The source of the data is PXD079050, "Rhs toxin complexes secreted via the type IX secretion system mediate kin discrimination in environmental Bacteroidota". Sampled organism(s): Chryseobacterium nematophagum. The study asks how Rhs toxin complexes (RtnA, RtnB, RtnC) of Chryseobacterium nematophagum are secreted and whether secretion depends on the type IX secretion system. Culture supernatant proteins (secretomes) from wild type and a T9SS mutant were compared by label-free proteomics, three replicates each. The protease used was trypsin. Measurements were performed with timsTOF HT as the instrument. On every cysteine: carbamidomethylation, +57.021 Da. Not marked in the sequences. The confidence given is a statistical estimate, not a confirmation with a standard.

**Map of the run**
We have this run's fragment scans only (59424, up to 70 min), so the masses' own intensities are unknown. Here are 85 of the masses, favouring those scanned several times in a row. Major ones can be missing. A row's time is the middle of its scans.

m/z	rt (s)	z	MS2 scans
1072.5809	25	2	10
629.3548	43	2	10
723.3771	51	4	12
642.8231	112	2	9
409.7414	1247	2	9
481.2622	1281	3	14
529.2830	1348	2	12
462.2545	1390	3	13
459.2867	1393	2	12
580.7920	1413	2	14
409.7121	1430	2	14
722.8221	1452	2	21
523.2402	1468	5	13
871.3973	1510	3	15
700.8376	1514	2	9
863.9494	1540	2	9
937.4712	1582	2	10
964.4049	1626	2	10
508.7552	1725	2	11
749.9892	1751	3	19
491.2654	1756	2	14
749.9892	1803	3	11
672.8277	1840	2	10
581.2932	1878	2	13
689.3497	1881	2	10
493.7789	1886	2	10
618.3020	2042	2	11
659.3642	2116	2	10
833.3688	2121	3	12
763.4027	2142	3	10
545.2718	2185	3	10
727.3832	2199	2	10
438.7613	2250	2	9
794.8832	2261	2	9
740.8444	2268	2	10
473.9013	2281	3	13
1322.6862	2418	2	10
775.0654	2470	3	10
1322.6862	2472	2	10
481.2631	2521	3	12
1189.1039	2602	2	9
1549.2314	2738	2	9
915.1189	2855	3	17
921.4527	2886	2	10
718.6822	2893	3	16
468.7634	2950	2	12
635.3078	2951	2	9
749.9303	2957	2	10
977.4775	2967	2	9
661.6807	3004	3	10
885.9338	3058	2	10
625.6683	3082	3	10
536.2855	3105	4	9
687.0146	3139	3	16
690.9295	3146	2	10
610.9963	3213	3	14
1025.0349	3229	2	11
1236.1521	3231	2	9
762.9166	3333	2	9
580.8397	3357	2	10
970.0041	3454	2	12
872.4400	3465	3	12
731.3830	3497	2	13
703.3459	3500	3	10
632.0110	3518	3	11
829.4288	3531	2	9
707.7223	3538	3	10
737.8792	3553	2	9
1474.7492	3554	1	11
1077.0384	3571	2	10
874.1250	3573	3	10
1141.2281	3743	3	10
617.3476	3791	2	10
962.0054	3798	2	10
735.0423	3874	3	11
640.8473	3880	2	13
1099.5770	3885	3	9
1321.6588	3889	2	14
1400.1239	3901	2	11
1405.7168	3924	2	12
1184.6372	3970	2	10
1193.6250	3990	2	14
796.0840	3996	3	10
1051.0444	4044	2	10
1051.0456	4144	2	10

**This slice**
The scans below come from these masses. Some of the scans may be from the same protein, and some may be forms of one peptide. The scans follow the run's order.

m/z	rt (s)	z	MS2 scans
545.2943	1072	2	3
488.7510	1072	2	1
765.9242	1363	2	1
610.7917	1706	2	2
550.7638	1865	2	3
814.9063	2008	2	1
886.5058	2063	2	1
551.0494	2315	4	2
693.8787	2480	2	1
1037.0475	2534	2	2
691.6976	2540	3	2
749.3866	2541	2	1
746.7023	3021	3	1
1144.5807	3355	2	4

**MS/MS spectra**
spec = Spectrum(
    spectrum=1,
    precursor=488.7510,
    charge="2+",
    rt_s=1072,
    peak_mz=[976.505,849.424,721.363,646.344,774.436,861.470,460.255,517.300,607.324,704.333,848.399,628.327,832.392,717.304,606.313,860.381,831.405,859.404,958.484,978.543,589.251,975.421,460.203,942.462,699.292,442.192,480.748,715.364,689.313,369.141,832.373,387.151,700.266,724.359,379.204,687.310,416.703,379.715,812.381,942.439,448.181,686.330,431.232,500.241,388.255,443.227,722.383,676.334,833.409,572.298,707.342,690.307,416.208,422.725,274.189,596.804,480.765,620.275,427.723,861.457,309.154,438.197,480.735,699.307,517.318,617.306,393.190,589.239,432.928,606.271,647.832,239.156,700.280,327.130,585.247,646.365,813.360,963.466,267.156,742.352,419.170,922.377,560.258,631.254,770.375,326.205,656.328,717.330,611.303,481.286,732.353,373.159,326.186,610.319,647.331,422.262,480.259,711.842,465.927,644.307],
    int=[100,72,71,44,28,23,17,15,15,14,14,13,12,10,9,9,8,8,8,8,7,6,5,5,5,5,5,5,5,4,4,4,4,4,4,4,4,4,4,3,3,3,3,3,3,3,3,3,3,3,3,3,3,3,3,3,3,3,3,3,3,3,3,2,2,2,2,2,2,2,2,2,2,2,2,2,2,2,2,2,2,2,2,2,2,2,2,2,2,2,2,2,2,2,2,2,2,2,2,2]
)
Peptide call: DSKEEQLK
Reliability: 0.99
Runners-up: none found
Interpreted peaks:
mz,ion
646.344,y5+
774.436,y6+
861.470,y7+
517.300,y4+
628.327,y5-H2O+
717.304,b6+
589.251,b5+
460.203,b4+
699.292,b6-H2O+
442.192,b4-H2O+
689.313,a6+
369.141,internal-EEQ-H2O
387.151,internal-EEQ
379.204,y6-NH3++
812.381,b7-H2O+
431.232,y7++
388.255,y3+
422.725,y7-NH3++
700.280,b6-NH3+
813.360,b7-NH3+

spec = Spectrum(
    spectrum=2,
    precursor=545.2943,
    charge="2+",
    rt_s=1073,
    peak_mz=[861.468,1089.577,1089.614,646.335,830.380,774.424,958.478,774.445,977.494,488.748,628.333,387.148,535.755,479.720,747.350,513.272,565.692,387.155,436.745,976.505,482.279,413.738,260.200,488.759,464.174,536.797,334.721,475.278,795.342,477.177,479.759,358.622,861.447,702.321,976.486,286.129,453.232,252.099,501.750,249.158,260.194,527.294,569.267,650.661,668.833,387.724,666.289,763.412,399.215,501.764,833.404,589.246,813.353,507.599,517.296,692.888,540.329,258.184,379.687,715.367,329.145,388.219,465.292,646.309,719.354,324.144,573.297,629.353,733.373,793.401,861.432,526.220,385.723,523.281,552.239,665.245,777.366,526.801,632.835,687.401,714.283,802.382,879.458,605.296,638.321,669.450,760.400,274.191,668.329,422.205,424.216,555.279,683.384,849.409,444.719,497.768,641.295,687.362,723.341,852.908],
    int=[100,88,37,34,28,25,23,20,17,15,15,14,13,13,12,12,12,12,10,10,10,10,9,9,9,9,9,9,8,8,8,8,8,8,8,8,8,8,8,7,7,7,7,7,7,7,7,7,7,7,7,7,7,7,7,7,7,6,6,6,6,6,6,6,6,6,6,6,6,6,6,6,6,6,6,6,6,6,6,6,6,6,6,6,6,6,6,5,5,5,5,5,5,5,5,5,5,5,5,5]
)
Against scan 1, the neutral mass is about 113.09 Da heavier. Shared peaks include scan 1's y4+, y5+, y6+ and y7+. Moved by the same mass: that scan's b4+ to 573.297 (b5+ here), b5+ to 702.321 (b6+ here), b6+ to 830.380 (b7+ here).
Peptide call: LDSKEEQLK
Reliability: 0.99
Runners-up: none found
Interpreted peaks:
mz,ion
861.468,y7+
1089.577,precursor+
646.335,y5+
830.380,b7+
958.478,y8-H2O+
774.445,y6+
488.748,y8++
628.333,y5-H2O+
387.148,internal-EEQ
260.200,y2+
702.321,b6+
976.486,y8+
387.724,y6++
813.353,b7-NH3+
517.296,y4+
573.297,b5+
555.279,b5-H2O+

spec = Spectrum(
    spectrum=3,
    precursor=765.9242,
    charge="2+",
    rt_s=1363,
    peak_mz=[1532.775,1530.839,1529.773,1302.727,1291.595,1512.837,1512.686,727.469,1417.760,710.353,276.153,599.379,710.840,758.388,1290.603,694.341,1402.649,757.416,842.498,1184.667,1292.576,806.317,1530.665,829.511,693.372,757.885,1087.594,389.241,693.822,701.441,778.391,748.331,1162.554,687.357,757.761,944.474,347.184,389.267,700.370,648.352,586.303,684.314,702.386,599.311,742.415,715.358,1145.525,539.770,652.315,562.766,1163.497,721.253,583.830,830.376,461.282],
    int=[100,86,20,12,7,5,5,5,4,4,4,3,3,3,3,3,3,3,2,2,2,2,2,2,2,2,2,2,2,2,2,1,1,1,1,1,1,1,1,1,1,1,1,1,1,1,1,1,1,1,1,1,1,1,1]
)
Compared with scan 2, the neutral mass is about 441.26 Da heavier. Shared peaks include that scan's b7+. Shifted by that mass: that scan's y5+ to 1087.594 (y9+ here), y7+ to 1302.727 (y11+ here), y8+ to 1417.760 (y12+ here).
Peptide call: LDSKEEQLKIAEK
Reliability: 0.90
Runners-up: none found
Interpreted peaks:
mz,ion
1530.839,precursor+
1302.727,y11+
1417.760,y12+
276.153,y2+
757.416,precursor-NH3++
1184.667,b10+
829.511,y7+
1087.594,y9+
700.370,y12-H2O++
684.314,b6-H2O+
583.830,b10-H2O++
830.376,b7+
Probably co-isolated: LKECCDKPLLEK (2+, m/z 766.89): y3+ 389.241, y6+ 727.469, b6+ 806.317, y7+ 842.498, y9+ 1162.554, y10+ 1291.595

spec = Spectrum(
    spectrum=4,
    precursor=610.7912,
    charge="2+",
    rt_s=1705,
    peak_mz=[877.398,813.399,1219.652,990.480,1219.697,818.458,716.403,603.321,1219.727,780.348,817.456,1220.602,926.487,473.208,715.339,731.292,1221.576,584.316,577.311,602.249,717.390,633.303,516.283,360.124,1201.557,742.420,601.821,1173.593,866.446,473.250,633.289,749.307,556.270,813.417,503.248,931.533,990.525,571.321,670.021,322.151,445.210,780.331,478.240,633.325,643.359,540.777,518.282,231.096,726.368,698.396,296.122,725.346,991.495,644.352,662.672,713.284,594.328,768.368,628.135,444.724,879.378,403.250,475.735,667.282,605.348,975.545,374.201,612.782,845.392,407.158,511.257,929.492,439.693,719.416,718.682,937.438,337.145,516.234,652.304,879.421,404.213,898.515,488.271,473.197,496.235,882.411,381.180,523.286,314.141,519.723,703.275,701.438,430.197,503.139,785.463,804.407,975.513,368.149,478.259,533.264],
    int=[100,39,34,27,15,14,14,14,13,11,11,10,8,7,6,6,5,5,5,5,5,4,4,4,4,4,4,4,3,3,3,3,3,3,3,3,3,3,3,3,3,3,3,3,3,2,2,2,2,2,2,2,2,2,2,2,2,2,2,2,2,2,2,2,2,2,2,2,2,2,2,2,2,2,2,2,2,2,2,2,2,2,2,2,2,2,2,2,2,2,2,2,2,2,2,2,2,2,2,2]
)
Peptide call: TELPM(ox)DIEEK
Reliability: 0.99
Runners-up: none found
Interpreted peaks:
mz,ion
877.398,y7+
813.399,y7-CH4SO+
990.480,y8+
780.348,y6+
926.487,y8-CH4SO+
473.208,internal-LPM(ox)D
731.292,internal-PM(ox)DIEE
602.249,internal-PM(ox)DIE
633.303,y5+
360.124,internal-PM(ox)D
518.282,y4+
231.096,b2+
430.197,y7-H2O++

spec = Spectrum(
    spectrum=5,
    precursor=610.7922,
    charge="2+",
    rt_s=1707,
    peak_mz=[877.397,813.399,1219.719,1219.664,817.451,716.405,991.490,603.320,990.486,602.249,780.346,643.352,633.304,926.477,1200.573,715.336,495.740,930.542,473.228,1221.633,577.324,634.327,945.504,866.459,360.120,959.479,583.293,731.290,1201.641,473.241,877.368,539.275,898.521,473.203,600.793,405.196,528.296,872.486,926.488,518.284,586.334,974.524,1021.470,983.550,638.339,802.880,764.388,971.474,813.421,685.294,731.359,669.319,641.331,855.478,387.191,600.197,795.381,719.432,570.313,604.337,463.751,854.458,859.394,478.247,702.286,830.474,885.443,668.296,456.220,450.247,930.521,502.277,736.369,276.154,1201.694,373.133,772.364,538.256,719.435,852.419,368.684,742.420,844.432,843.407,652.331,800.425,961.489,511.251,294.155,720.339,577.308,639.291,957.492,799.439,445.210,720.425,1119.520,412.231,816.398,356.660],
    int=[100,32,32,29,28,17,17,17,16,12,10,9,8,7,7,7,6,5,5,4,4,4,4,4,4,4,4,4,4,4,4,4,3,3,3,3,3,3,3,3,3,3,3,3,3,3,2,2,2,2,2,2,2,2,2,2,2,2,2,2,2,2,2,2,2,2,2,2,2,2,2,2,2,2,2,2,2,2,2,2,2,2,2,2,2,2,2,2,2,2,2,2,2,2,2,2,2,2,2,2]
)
Same precursor as scan 4 and at about the same time. Recurring here: that scan's y4+, y5+, y6+, y7+ and y8+.
Peptide call: TELPM(ox)DIEEK
Reliability: 0.99
Runners-up: none found
Interpreted peaks:
mz,ion
877.397,y7+
813.399,y7-CH4SO+
991.490,y8+ M+1
990.486,y8+
602.249,internal-PM(ox)DIE
780.346,y6+
633.304,y5+
926.477,y8-CH4SO+
495.740,y8++
360.120,internal-PM(ox)D
731.290,internal-PM(ox)DIEE
473.203,internal-LPM(ox)D
405.196,y3+
518.284,y4+
685.294,b6-H2O+
387.191,y3-H2O+
859.394,y7-H2O+
276.154,y2+
1119.520,y9+

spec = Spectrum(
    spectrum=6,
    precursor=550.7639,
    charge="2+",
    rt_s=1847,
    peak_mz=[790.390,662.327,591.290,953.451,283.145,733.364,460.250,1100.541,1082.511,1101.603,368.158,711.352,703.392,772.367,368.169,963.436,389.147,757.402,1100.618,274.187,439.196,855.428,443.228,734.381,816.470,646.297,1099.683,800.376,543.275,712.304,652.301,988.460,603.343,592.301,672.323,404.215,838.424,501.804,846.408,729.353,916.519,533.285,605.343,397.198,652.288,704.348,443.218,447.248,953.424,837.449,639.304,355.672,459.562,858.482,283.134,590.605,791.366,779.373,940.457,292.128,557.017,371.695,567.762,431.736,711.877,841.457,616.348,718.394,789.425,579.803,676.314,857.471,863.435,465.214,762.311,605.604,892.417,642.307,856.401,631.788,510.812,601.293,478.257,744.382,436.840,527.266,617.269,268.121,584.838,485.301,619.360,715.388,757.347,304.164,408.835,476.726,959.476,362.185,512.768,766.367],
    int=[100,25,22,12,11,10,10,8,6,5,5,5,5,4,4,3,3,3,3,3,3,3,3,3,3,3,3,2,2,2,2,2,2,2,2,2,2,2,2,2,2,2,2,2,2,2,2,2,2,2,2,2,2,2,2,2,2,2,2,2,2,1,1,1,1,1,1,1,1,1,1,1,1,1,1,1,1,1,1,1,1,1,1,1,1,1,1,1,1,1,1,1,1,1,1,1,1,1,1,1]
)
Peptide call: FYGAAMGEVR
Reliability: 0.99
Runners-up: none found
Interpreted peaks:
mz,ion
790.390,y8+
662.327,y6+
591.290,y5+
953.451,y9+
283.145,a2+
733.364,y7+
460.250,y4+
368.158,b3+
389.147,internal-AMGE
274.187,y2+
439.196,b4+
443.228,y4-NH3+
292.128,internal-YGA

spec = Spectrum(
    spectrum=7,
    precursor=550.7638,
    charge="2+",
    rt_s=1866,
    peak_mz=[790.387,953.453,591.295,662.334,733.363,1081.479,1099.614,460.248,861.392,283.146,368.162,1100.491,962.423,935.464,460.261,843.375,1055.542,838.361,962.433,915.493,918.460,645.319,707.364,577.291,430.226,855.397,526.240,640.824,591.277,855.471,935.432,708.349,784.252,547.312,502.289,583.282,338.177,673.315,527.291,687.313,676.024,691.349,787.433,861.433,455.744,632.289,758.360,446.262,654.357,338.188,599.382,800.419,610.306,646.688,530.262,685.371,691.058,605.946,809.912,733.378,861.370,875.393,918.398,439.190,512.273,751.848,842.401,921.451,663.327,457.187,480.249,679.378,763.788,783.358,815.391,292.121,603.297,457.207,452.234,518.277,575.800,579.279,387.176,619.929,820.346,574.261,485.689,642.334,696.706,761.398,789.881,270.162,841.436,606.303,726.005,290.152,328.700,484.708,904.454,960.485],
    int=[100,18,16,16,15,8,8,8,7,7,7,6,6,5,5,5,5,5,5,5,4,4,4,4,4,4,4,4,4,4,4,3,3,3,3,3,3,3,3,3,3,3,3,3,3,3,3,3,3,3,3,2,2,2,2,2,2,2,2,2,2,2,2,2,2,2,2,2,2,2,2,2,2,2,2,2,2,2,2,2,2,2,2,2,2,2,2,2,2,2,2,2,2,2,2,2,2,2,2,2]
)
Same precursor as scan 6 and at about the same time. Recurring here: that scan's b3+, b4+, y4+, y5+, y6+, y7+, y8+ and y9+.
Peptide call: FYGAAMGEVR
Reliability: 0.99
Runners-up: none found
Interpreted peaks:
mz,ion
790.387,y8+
953.453,y9+
591.295,y5+
662.334,y6+
733.363,y7+
460.248,y4+
283.146,a2+
368.162,b3+
935.432,y9-H2O+
439.190,b4+
574.261,y5-NH3+

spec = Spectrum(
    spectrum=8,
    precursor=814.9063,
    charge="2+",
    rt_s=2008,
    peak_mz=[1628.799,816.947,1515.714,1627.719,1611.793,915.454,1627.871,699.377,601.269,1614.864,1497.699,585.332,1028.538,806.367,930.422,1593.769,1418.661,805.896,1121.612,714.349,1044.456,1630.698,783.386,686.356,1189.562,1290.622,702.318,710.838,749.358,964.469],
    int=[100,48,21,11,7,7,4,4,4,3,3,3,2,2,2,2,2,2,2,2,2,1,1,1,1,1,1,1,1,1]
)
Peptide call: IPETCITN(deam)NPEIAR
Reliability: 0.90
Runners-up: none found
Interpreted peaks:
mz,ion
1628.799,precursor+
1515.714,y13+
915.454,y8+
699.377,y6+
601.269,b5+
1497.699,y13-H2O+
585.332,y5+
1028.538,y9+
930.422,b8+
1418.661,y12+
805.896,precursor-H2O++
714.349,b6+
1044.456,b9+
686.356,a6+
702.318,internal-PETCIT
749.358,y13-H2O++

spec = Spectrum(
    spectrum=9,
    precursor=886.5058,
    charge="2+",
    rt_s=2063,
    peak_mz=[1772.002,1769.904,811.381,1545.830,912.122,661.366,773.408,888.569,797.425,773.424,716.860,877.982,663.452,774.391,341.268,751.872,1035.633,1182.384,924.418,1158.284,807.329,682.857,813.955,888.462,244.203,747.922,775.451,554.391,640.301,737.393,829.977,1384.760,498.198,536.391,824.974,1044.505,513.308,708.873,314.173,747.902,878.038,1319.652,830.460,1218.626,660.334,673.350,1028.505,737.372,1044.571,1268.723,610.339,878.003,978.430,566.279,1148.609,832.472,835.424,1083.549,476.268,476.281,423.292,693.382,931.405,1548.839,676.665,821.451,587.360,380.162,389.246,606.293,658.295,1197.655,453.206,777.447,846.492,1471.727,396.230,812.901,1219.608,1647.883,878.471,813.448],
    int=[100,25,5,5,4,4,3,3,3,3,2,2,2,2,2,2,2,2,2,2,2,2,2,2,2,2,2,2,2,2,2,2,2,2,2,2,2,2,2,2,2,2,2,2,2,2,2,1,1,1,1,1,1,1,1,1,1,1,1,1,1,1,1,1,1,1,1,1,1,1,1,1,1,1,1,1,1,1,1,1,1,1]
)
Peptide call: ILIITHTKDNFSIEK
Reliability: 0.90
Runners-up: none found
Interpreted peaks:
mz,ion
1772.002,precursor+
1545.830,y13+
773.424,y13++
877.982,precursor-NH3++
1035.633,b9+
554.391,b5+
737.393,y6+
1319.652,y11+
1218.626,y10+
660.334,y11++
476.268,y4+
821.451,y14-NH3++
389.246,y3+
813.448,b14++

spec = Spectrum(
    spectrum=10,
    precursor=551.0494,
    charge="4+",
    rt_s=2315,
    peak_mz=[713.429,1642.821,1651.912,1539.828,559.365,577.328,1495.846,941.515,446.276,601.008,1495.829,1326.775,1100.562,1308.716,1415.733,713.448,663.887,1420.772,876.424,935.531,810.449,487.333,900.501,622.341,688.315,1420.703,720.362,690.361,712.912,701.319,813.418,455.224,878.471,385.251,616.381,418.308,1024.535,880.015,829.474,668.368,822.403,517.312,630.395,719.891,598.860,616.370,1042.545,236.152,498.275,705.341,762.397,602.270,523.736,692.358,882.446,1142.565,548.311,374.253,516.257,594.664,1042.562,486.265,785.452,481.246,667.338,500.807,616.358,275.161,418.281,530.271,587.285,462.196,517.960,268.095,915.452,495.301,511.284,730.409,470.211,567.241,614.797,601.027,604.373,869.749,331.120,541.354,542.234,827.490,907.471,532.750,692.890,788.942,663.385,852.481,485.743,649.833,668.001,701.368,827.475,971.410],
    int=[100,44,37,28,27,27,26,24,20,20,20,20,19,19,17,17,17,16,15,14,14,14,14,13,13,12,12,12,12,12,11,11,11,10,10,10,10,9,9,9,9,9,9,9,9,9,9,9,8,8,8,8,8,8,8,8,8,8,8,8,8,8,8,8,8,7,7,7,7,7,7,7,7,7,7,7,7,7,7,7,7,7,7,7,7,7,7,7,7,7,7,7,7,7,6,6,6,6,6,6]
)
Peptide call: IGFKIPETCITNNPEIARK
Reliability: 0.99
Runners-up: none found
Interpreted peaks:
mz,ion
713.429,y6+
1642.821,y14+
559.365,b5+
941.515,y8+
446.276,b4+
810.449,y7-NH3+
487.333,y4+
878.471,y15++
616.381,y5+
1024.535,y9-H2O+
374.253,y3+
1042.562,y9+
785.452,b7+
418.281,a4+
541.354,b5-H2O+
649.833,y11-NH3++
827.475,y7+

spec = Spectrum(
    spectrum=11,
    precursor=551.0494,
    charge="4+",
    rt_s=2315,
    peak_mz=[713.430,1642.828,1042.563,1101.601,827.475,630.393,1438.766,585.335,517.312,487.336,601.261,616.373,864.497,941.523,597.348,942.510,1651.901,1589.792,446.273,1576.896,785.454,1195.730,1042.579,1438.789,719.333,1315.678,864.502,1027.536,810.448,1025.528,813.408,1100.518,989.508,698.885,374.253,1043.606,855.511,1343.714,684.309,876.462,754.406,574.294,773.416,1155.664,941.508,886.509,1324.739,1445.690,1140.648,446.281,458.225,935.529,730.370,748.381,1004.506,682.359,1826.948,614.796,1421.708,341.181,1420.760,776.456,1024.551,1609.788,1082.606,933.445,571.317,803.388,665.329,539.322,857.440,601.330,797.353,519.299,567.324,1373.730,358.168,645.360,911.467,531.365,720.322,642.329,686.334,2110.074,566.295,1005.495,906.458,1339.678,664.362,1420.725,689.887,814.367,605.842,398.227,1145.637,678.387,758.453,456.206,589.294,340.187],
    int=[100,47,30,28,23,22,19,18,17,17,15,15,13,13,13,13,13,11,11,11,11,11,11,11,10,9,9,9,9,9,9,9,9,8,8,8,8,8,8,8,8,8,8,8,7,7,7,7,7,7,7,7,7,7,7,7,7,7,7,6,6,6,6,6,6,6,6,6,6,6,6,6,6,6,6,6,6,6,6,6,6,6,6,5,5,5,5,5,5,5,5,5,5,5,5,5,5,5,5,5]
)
The same precursor as scan 10 and at about the same time. The peaks in common include scan 10's y3+, y4+, y5+, y6+, y7+, y8+, y9+ and y14+.
Peptide call: IGFKIPETCITNNPEIARK
Reliability: 0.99
Runners-up: none found
Interpreted peaks:
mz,ion
713.430,y6+
1642.828,y14+
1042.563,y9+
827.475,y7+
487.336,y4+
616.373,y5+
941.523,y8+
942.510,y16++
446.273,b4+
785.454,b7+
1315.678,y11+
810.448,y7-NH3+
1025.528,y9-NH3+
813.408,y14-NH3++
374.253,y3+
1155.664,y10+
886.509,b8+
1024.551,y9-H2O+
571.317,b10-H2O++
567.324,internal-PEIAR
340.187,internal-IPE
Probably co-isolated: TLNNKFASFIDKVR (3+, m/z 551.64): y4+ 517.312, y5+ 630.393, y7+ 864.497, b8+ 876.462, y8+ 935.529, y9+ 1082.606, y11+ 1324.739, y12+ 1438.789

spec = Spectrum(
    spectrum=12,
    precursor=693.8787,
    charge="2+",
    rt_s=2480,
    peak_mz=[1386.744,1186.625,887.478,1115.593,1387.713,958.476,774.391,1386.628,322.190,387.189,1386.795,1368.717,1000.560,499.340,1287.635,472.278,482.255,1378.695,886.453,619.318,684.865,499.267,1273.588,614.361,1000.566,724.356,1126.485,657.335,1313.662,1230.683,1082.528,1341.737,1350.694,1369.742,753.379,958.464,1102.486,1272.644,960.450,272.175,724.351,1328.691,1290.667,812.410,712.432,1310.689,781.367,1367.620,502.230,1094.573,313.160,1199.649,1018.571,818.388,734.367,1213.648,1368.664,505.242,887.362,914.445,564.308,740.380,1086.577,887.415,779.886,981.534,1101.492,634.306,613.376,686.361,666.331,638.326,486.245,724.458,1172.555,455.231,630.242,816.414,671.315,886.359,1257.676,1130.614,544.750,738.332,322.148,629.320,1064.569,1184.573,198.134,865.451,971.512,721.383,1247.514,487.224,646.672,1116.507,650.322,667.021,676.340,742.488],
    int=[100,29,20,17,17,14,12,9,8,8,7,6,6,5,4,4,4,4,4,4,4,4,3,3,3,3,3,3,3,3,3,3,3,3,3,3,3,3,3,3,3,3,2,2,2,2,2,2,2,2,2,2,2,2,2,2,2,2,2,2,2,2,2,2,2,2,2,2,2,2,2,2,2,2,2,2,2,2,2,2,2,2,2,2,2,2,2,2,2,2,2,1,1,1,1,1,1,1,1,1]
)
Peptide call: SIADILCN(deam)KVPR
Reliability: 0.98
Runners-up: none found
Interpreted peaks:
mz,ion
1386.744,precursor+
1186.625,y10+
887.478,y7+
1115.593,b10+
774.391,y6+
387.189,b4+
1000.560,y8+
499.340,y4+
482.255,b5-H2O+
684.865,precursor-H2O++
614.361,y5+
272.175,y2+

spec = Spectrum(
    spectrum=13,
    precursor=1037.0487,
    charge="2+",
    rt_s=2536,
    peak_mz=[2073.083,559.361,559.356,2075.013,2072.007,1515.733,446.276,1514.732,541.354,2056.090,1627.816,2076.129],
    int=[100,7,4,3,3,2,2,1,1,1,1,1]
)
Compared with scan 10, this peptide measures about 128.09 Da lighter. Shared peaks include that scan's b4+ and b5+. Moved by the same mass: scan 10's y14+ to 1514.732 (y13+ here).
Peptide call: IGFKIPETCITNNPEIAR
Reliability: 0.60
Runners-up: none found
Interpreted peaks:
mz,ion
2073.083,precursor+
559.361,b5+
1515.733,y13+ M+1
446.276,b4+
1514.732,y13+
541.354,b5-H2O+
1627.816,y14+

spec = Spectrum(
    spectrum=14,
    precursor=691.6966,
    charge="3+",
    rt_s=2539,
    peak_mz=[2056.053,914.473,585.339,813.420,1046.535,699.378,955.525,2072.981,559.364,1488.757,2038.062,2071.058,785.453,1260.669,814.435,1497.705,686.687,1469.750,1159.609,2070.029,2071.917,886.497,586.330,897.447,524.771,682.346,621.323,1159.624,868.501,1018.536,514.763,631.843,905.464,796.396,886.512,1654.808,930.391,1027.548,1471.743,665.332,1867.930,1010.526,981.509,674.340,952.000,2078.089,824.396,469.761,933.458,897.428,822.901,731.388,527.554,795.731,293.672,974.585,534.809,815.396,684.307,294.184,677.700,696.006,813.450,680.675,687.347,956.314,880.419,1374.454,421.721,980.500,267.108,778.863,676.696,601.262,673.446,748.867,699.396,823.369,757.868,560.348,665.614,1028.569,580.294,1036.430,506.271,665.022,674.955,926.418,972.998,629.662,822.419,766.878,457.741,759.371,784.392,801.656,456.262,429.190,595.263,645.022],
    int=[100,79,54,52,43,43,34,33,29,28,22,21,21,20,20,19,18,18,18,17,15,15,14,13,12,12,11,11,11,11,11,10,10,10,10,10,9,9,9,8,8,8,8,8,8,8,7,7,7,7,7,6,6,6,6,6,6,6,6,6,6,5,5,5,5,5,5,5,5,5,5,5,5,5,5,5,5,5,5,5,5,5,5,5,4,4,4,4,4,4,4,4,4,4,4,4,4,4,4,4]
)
Compared with scan 10, the neutral mass is about 128.10 Da lighter. The peaks in common include that scan's b5+ and b7+. Shifted by that mass: scan 10's y6+ to 585.339 (y5+ here), y7+ to 699.378 (y6+ here), y8+ to 813.420 (y7+ here), y9+ to 914.473 (y8+ here).
Peptide call: IGFKIPETCITNNPEIAR
Reliability: 0.99
Runners-up: none found
Interpreted peaks:
mz,ion
914.473,y8+
585.339,y5+
813.420,y7+
1046.535,b9+
699.378,y6+
559.364,b5+
1488.757,b13+
785.453,b7+
1260.669,b11+
1497.705,y13-NH3+
886.497,b8+
897.447,y8-NH3+
682.346,y6-NH3+
1159.624,b10+
868.501,b8-H2O+
1018.536,a9+
514.763,b9-H2O++
905.464,b16-H2O++
796.396,y7-NH3+
1027.548,y9+
1471.743,b13-NH3+
1010.526,y9-NH3+
952.000,y16++
980.500,y17++
601.262,internal-PETCI
748.867,y13-H2O++
757.868,y13++
457.741,y8++
784.392,b14-H2O++

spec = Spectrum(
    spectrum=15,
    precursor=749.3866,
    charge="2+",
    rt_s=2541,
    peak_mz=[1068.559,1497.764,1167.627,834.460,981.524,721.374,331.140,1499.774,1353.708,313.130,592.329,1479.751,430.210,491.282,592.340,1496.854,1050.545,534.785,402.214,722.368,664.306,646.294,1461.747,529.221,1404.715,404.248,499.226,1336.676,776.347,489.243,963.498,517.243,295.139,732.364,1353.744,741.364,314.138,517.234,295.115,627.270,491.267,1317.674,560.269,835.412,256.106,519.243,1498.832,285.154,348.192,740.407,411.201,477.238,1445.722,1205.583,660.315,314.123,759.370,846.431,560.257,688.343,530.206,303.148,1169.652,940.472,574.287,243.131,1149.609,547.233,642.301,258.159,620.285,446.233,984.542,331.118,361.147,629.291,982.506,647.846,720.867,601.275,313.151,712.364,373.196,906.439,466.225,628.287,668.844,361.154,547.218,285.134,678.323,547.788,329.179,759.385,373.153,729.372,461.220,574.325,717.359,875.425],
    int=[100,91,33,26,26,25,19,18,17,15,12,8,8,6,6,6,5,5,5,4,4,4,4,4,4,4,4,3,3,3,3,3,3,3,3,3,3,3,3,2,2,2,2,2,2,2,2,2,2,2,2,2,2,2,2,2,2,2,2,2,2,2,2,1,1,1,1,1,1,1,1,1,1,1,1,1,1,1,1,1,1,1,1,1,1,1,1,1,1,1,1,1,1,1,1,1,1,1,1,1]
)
Peptide call: GSWVSFLETSEKK
Reliability: 0.99
Runners-up: none found
Interpreted peaks:
mz,ion
1068.559,y9+
1497.764,precursor+
1167.627,y10+
834.460,y7+
981.524,y8+
721.374,y6+
331.140,b3+
1353.708,y11+
313.130,b3-H2O+
592.329,y5+
430.210,b4+
491.282,y4+
1050.545,y9-H2O+
534.785,y9++
402.214,a4+
664.306,b6+
646.294,b6-H2O+
404.248,y3+
499.226,b5-H2O+
1336.676,y11-NH3+
489.243,a5+
517.243,b5+
491.267,y8++
348.192,internal-SFL
477.238,internal-SFLE
303.148,a3+
1149.609,y10-H2O+
720.867,y12++
712.364,y12-NH3++
906.439,b8+
668.844,y11-NH3++
759.385,b7-H2O+
574.325,y5-H2O+

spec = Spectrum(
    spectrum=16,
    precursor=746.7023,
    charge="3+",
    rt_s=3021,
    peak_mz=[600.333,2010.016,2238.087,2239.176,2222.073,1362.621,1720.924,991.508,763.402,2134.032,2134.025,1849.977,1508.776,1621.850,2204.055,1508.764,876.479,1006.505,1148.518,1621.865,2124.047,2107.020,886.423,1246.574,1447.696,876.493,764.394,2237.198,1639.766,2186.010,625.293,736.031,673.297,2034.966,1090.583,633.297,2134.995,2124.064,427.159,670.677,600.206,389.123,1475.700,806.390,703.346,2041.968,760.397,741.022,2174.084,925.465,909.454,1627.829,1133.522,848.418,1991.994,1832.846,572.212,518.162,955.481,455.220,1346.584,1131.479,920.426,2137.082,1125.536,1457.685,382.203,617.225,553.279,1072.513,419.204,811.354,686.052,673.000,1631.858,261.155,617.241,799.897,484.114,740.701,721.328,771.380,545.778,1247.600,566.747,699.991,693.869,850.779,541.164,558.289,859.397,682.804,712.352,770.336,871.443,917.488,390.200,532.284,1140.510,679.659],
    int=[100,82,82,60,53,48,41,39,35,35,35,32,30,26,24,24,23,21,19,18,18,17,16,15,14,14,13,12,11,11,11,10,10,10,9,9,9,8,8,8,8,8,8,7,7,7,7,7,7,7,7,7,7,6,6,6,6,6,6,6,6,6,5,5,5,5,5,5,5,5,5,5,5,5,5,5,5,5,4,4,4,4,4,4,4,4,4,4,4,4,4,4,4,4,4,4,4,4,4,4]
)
Peptide call: NNCEVIRFDVDLYPLENK
Reliability: 0.99
Runners-up: none found
Interpreted peaks:
mz,ion
600.333,y5+
2010.016,y16+
2238.087,precursor+
1362.621,b11+
1720.924,y14+
991.508,y8+
763.402,y6+
1849.977,y15+
1508.776,y12+
876.479,y7+
1148.518,b9+
1621.865,y13+
2124.047,y17+
2107.020,y17-NH3+
886.423,b7+
1447.696,a12+
673.297,b11-NH3++
1090.583,y9+
670.677,y16+++
600.206,b5-NH3+
389.123,b3+
1475.700,b12+
741.022,precursor-NH3+++
1991.994,y16-H2O+
518.162,b4+
1131.479,b9-NH3+
1457.685,b12-H2O+
382.203,y6++
419.204,internal-RFD
811.354,b13-NH3++
261.155,y2+
617.241,b5+
740.701,precursor-H2O+++
1247.600,b10+
859.397,b14-H2O++
390.200,y3+

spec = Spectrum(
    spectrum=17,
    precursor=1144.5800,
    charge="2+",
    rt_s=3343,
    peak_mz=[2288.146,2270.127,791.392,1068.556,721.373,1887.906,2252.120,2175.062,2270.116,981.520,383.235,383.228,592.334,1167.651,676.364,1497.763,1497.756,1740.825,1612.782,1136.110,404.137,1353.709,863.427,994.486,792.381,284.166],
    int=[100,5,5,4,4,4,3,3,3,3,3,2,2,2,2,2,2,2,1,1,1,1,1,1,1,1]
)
Against scan 15, the neutral mass is about 790.39 Da heavier. Recurring here: scan 15's y5+, y6+, y8+, y9+ and y11+.
Peptide call: LSTVFQDGSWVSFLETSEKK
Reliability: 0.99
Runners-up: none found
Interpreted peaks:
mz,ion
2288.146,precursor+
791.392,b7+
1068.556,y9+
721.373,y6+
1887.906,y16+
2175.062,y19+
981.520,y8+
383.228,b4-H2O+
592.334,y5+
676.364,b6+
1497.756,y13+
1740.825,y15+
1612.782,y14+
1353.709,y11+

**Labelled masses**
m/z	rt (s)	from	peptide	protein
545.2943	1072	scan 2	LDSKEEQLK	MvdD family ATP-grasp ribosomal peptide maturase (A0A3M7L9R2)
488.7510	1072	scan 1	DSKEEQLK	MvdD family ATP-grasp ribosomal peptide maturase (A0A3M7L9R2)
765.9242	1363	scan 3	LDSKEEQLKIAEK	MvdD family ATP-grasp ribosomal peptide maturase (A0A3M7L9R2)
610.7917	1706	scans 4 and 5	TELPM(ox)DIEEK	MvdD family ATP-grasp ribosomal peptide maturase (A0A3M7L9R2)
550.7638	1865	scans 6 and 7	FYGAAMGEVR	MvdD family ATP-grasp ribosomal peptide maturase (A0A3M7L9R2)
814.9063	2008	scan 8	IPETCITN(deam)NPEIAR	MvdD family ATP-grasp ribosomal peptide maturase (A0A3M7L9R2)
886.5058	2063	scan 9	ILIITHTKDNFSIEK	MvdD family ATP-grasp ribosomal peptide maturase (A0A3M7L9R2)
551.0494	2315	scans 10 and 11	IGFKIPETCITNNPEIARK	MvdD family ATP-grasp ribosomal peptide maturase (A0A3M7L9R2)
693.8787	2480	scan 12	SIADILCN(deam)KVPR	MvdD family ATP-grasp ribosomal peptide maturase (A0A3M7L9R2)
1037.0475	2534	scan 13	IGFKIPETCITNNPEIAR (uncertain)	MvdD family ATP-grasp ribosomal peptide maturase (A0A3M7L9R2), if the peptide is right
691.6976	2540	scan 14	IGFKIPETCITNNPEIAR	MvdD family ATP-grasp ribosomal peptide maturase (A0A3M7L9R2)
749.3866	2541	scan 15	GSWVSFLETSEKK	MvdD family ATP-grasp ribosomal peptide maturase (A0A3M7L9R2)
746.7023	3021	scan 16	NNCEVIRFDVDLYPLENK	MvdD family ATP-grasp ribosomal peptide maturase (A0A3M7L9R2)
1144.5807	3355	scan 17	LSTVFQDGSWVSFLETSEKK	MvdD family ATP-grasp ribosomal peptide maturase (A0A3M7L9R2)

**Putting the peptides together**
- Scans 1, 2, 3, 4, 5, 6, 7, 8, 9, 10, 11, 12, 14, 15, 16 and 17: 13 peptides of MvdD family ATP-grasp ribosomal peptide maturase (D1632_07820, A0A3M7L9R2). These scans cover residues 4-18, 26-63, 92-101, 125-156, 256-265 and 316-327 of its 334 residues. Scan 13 may belong here too.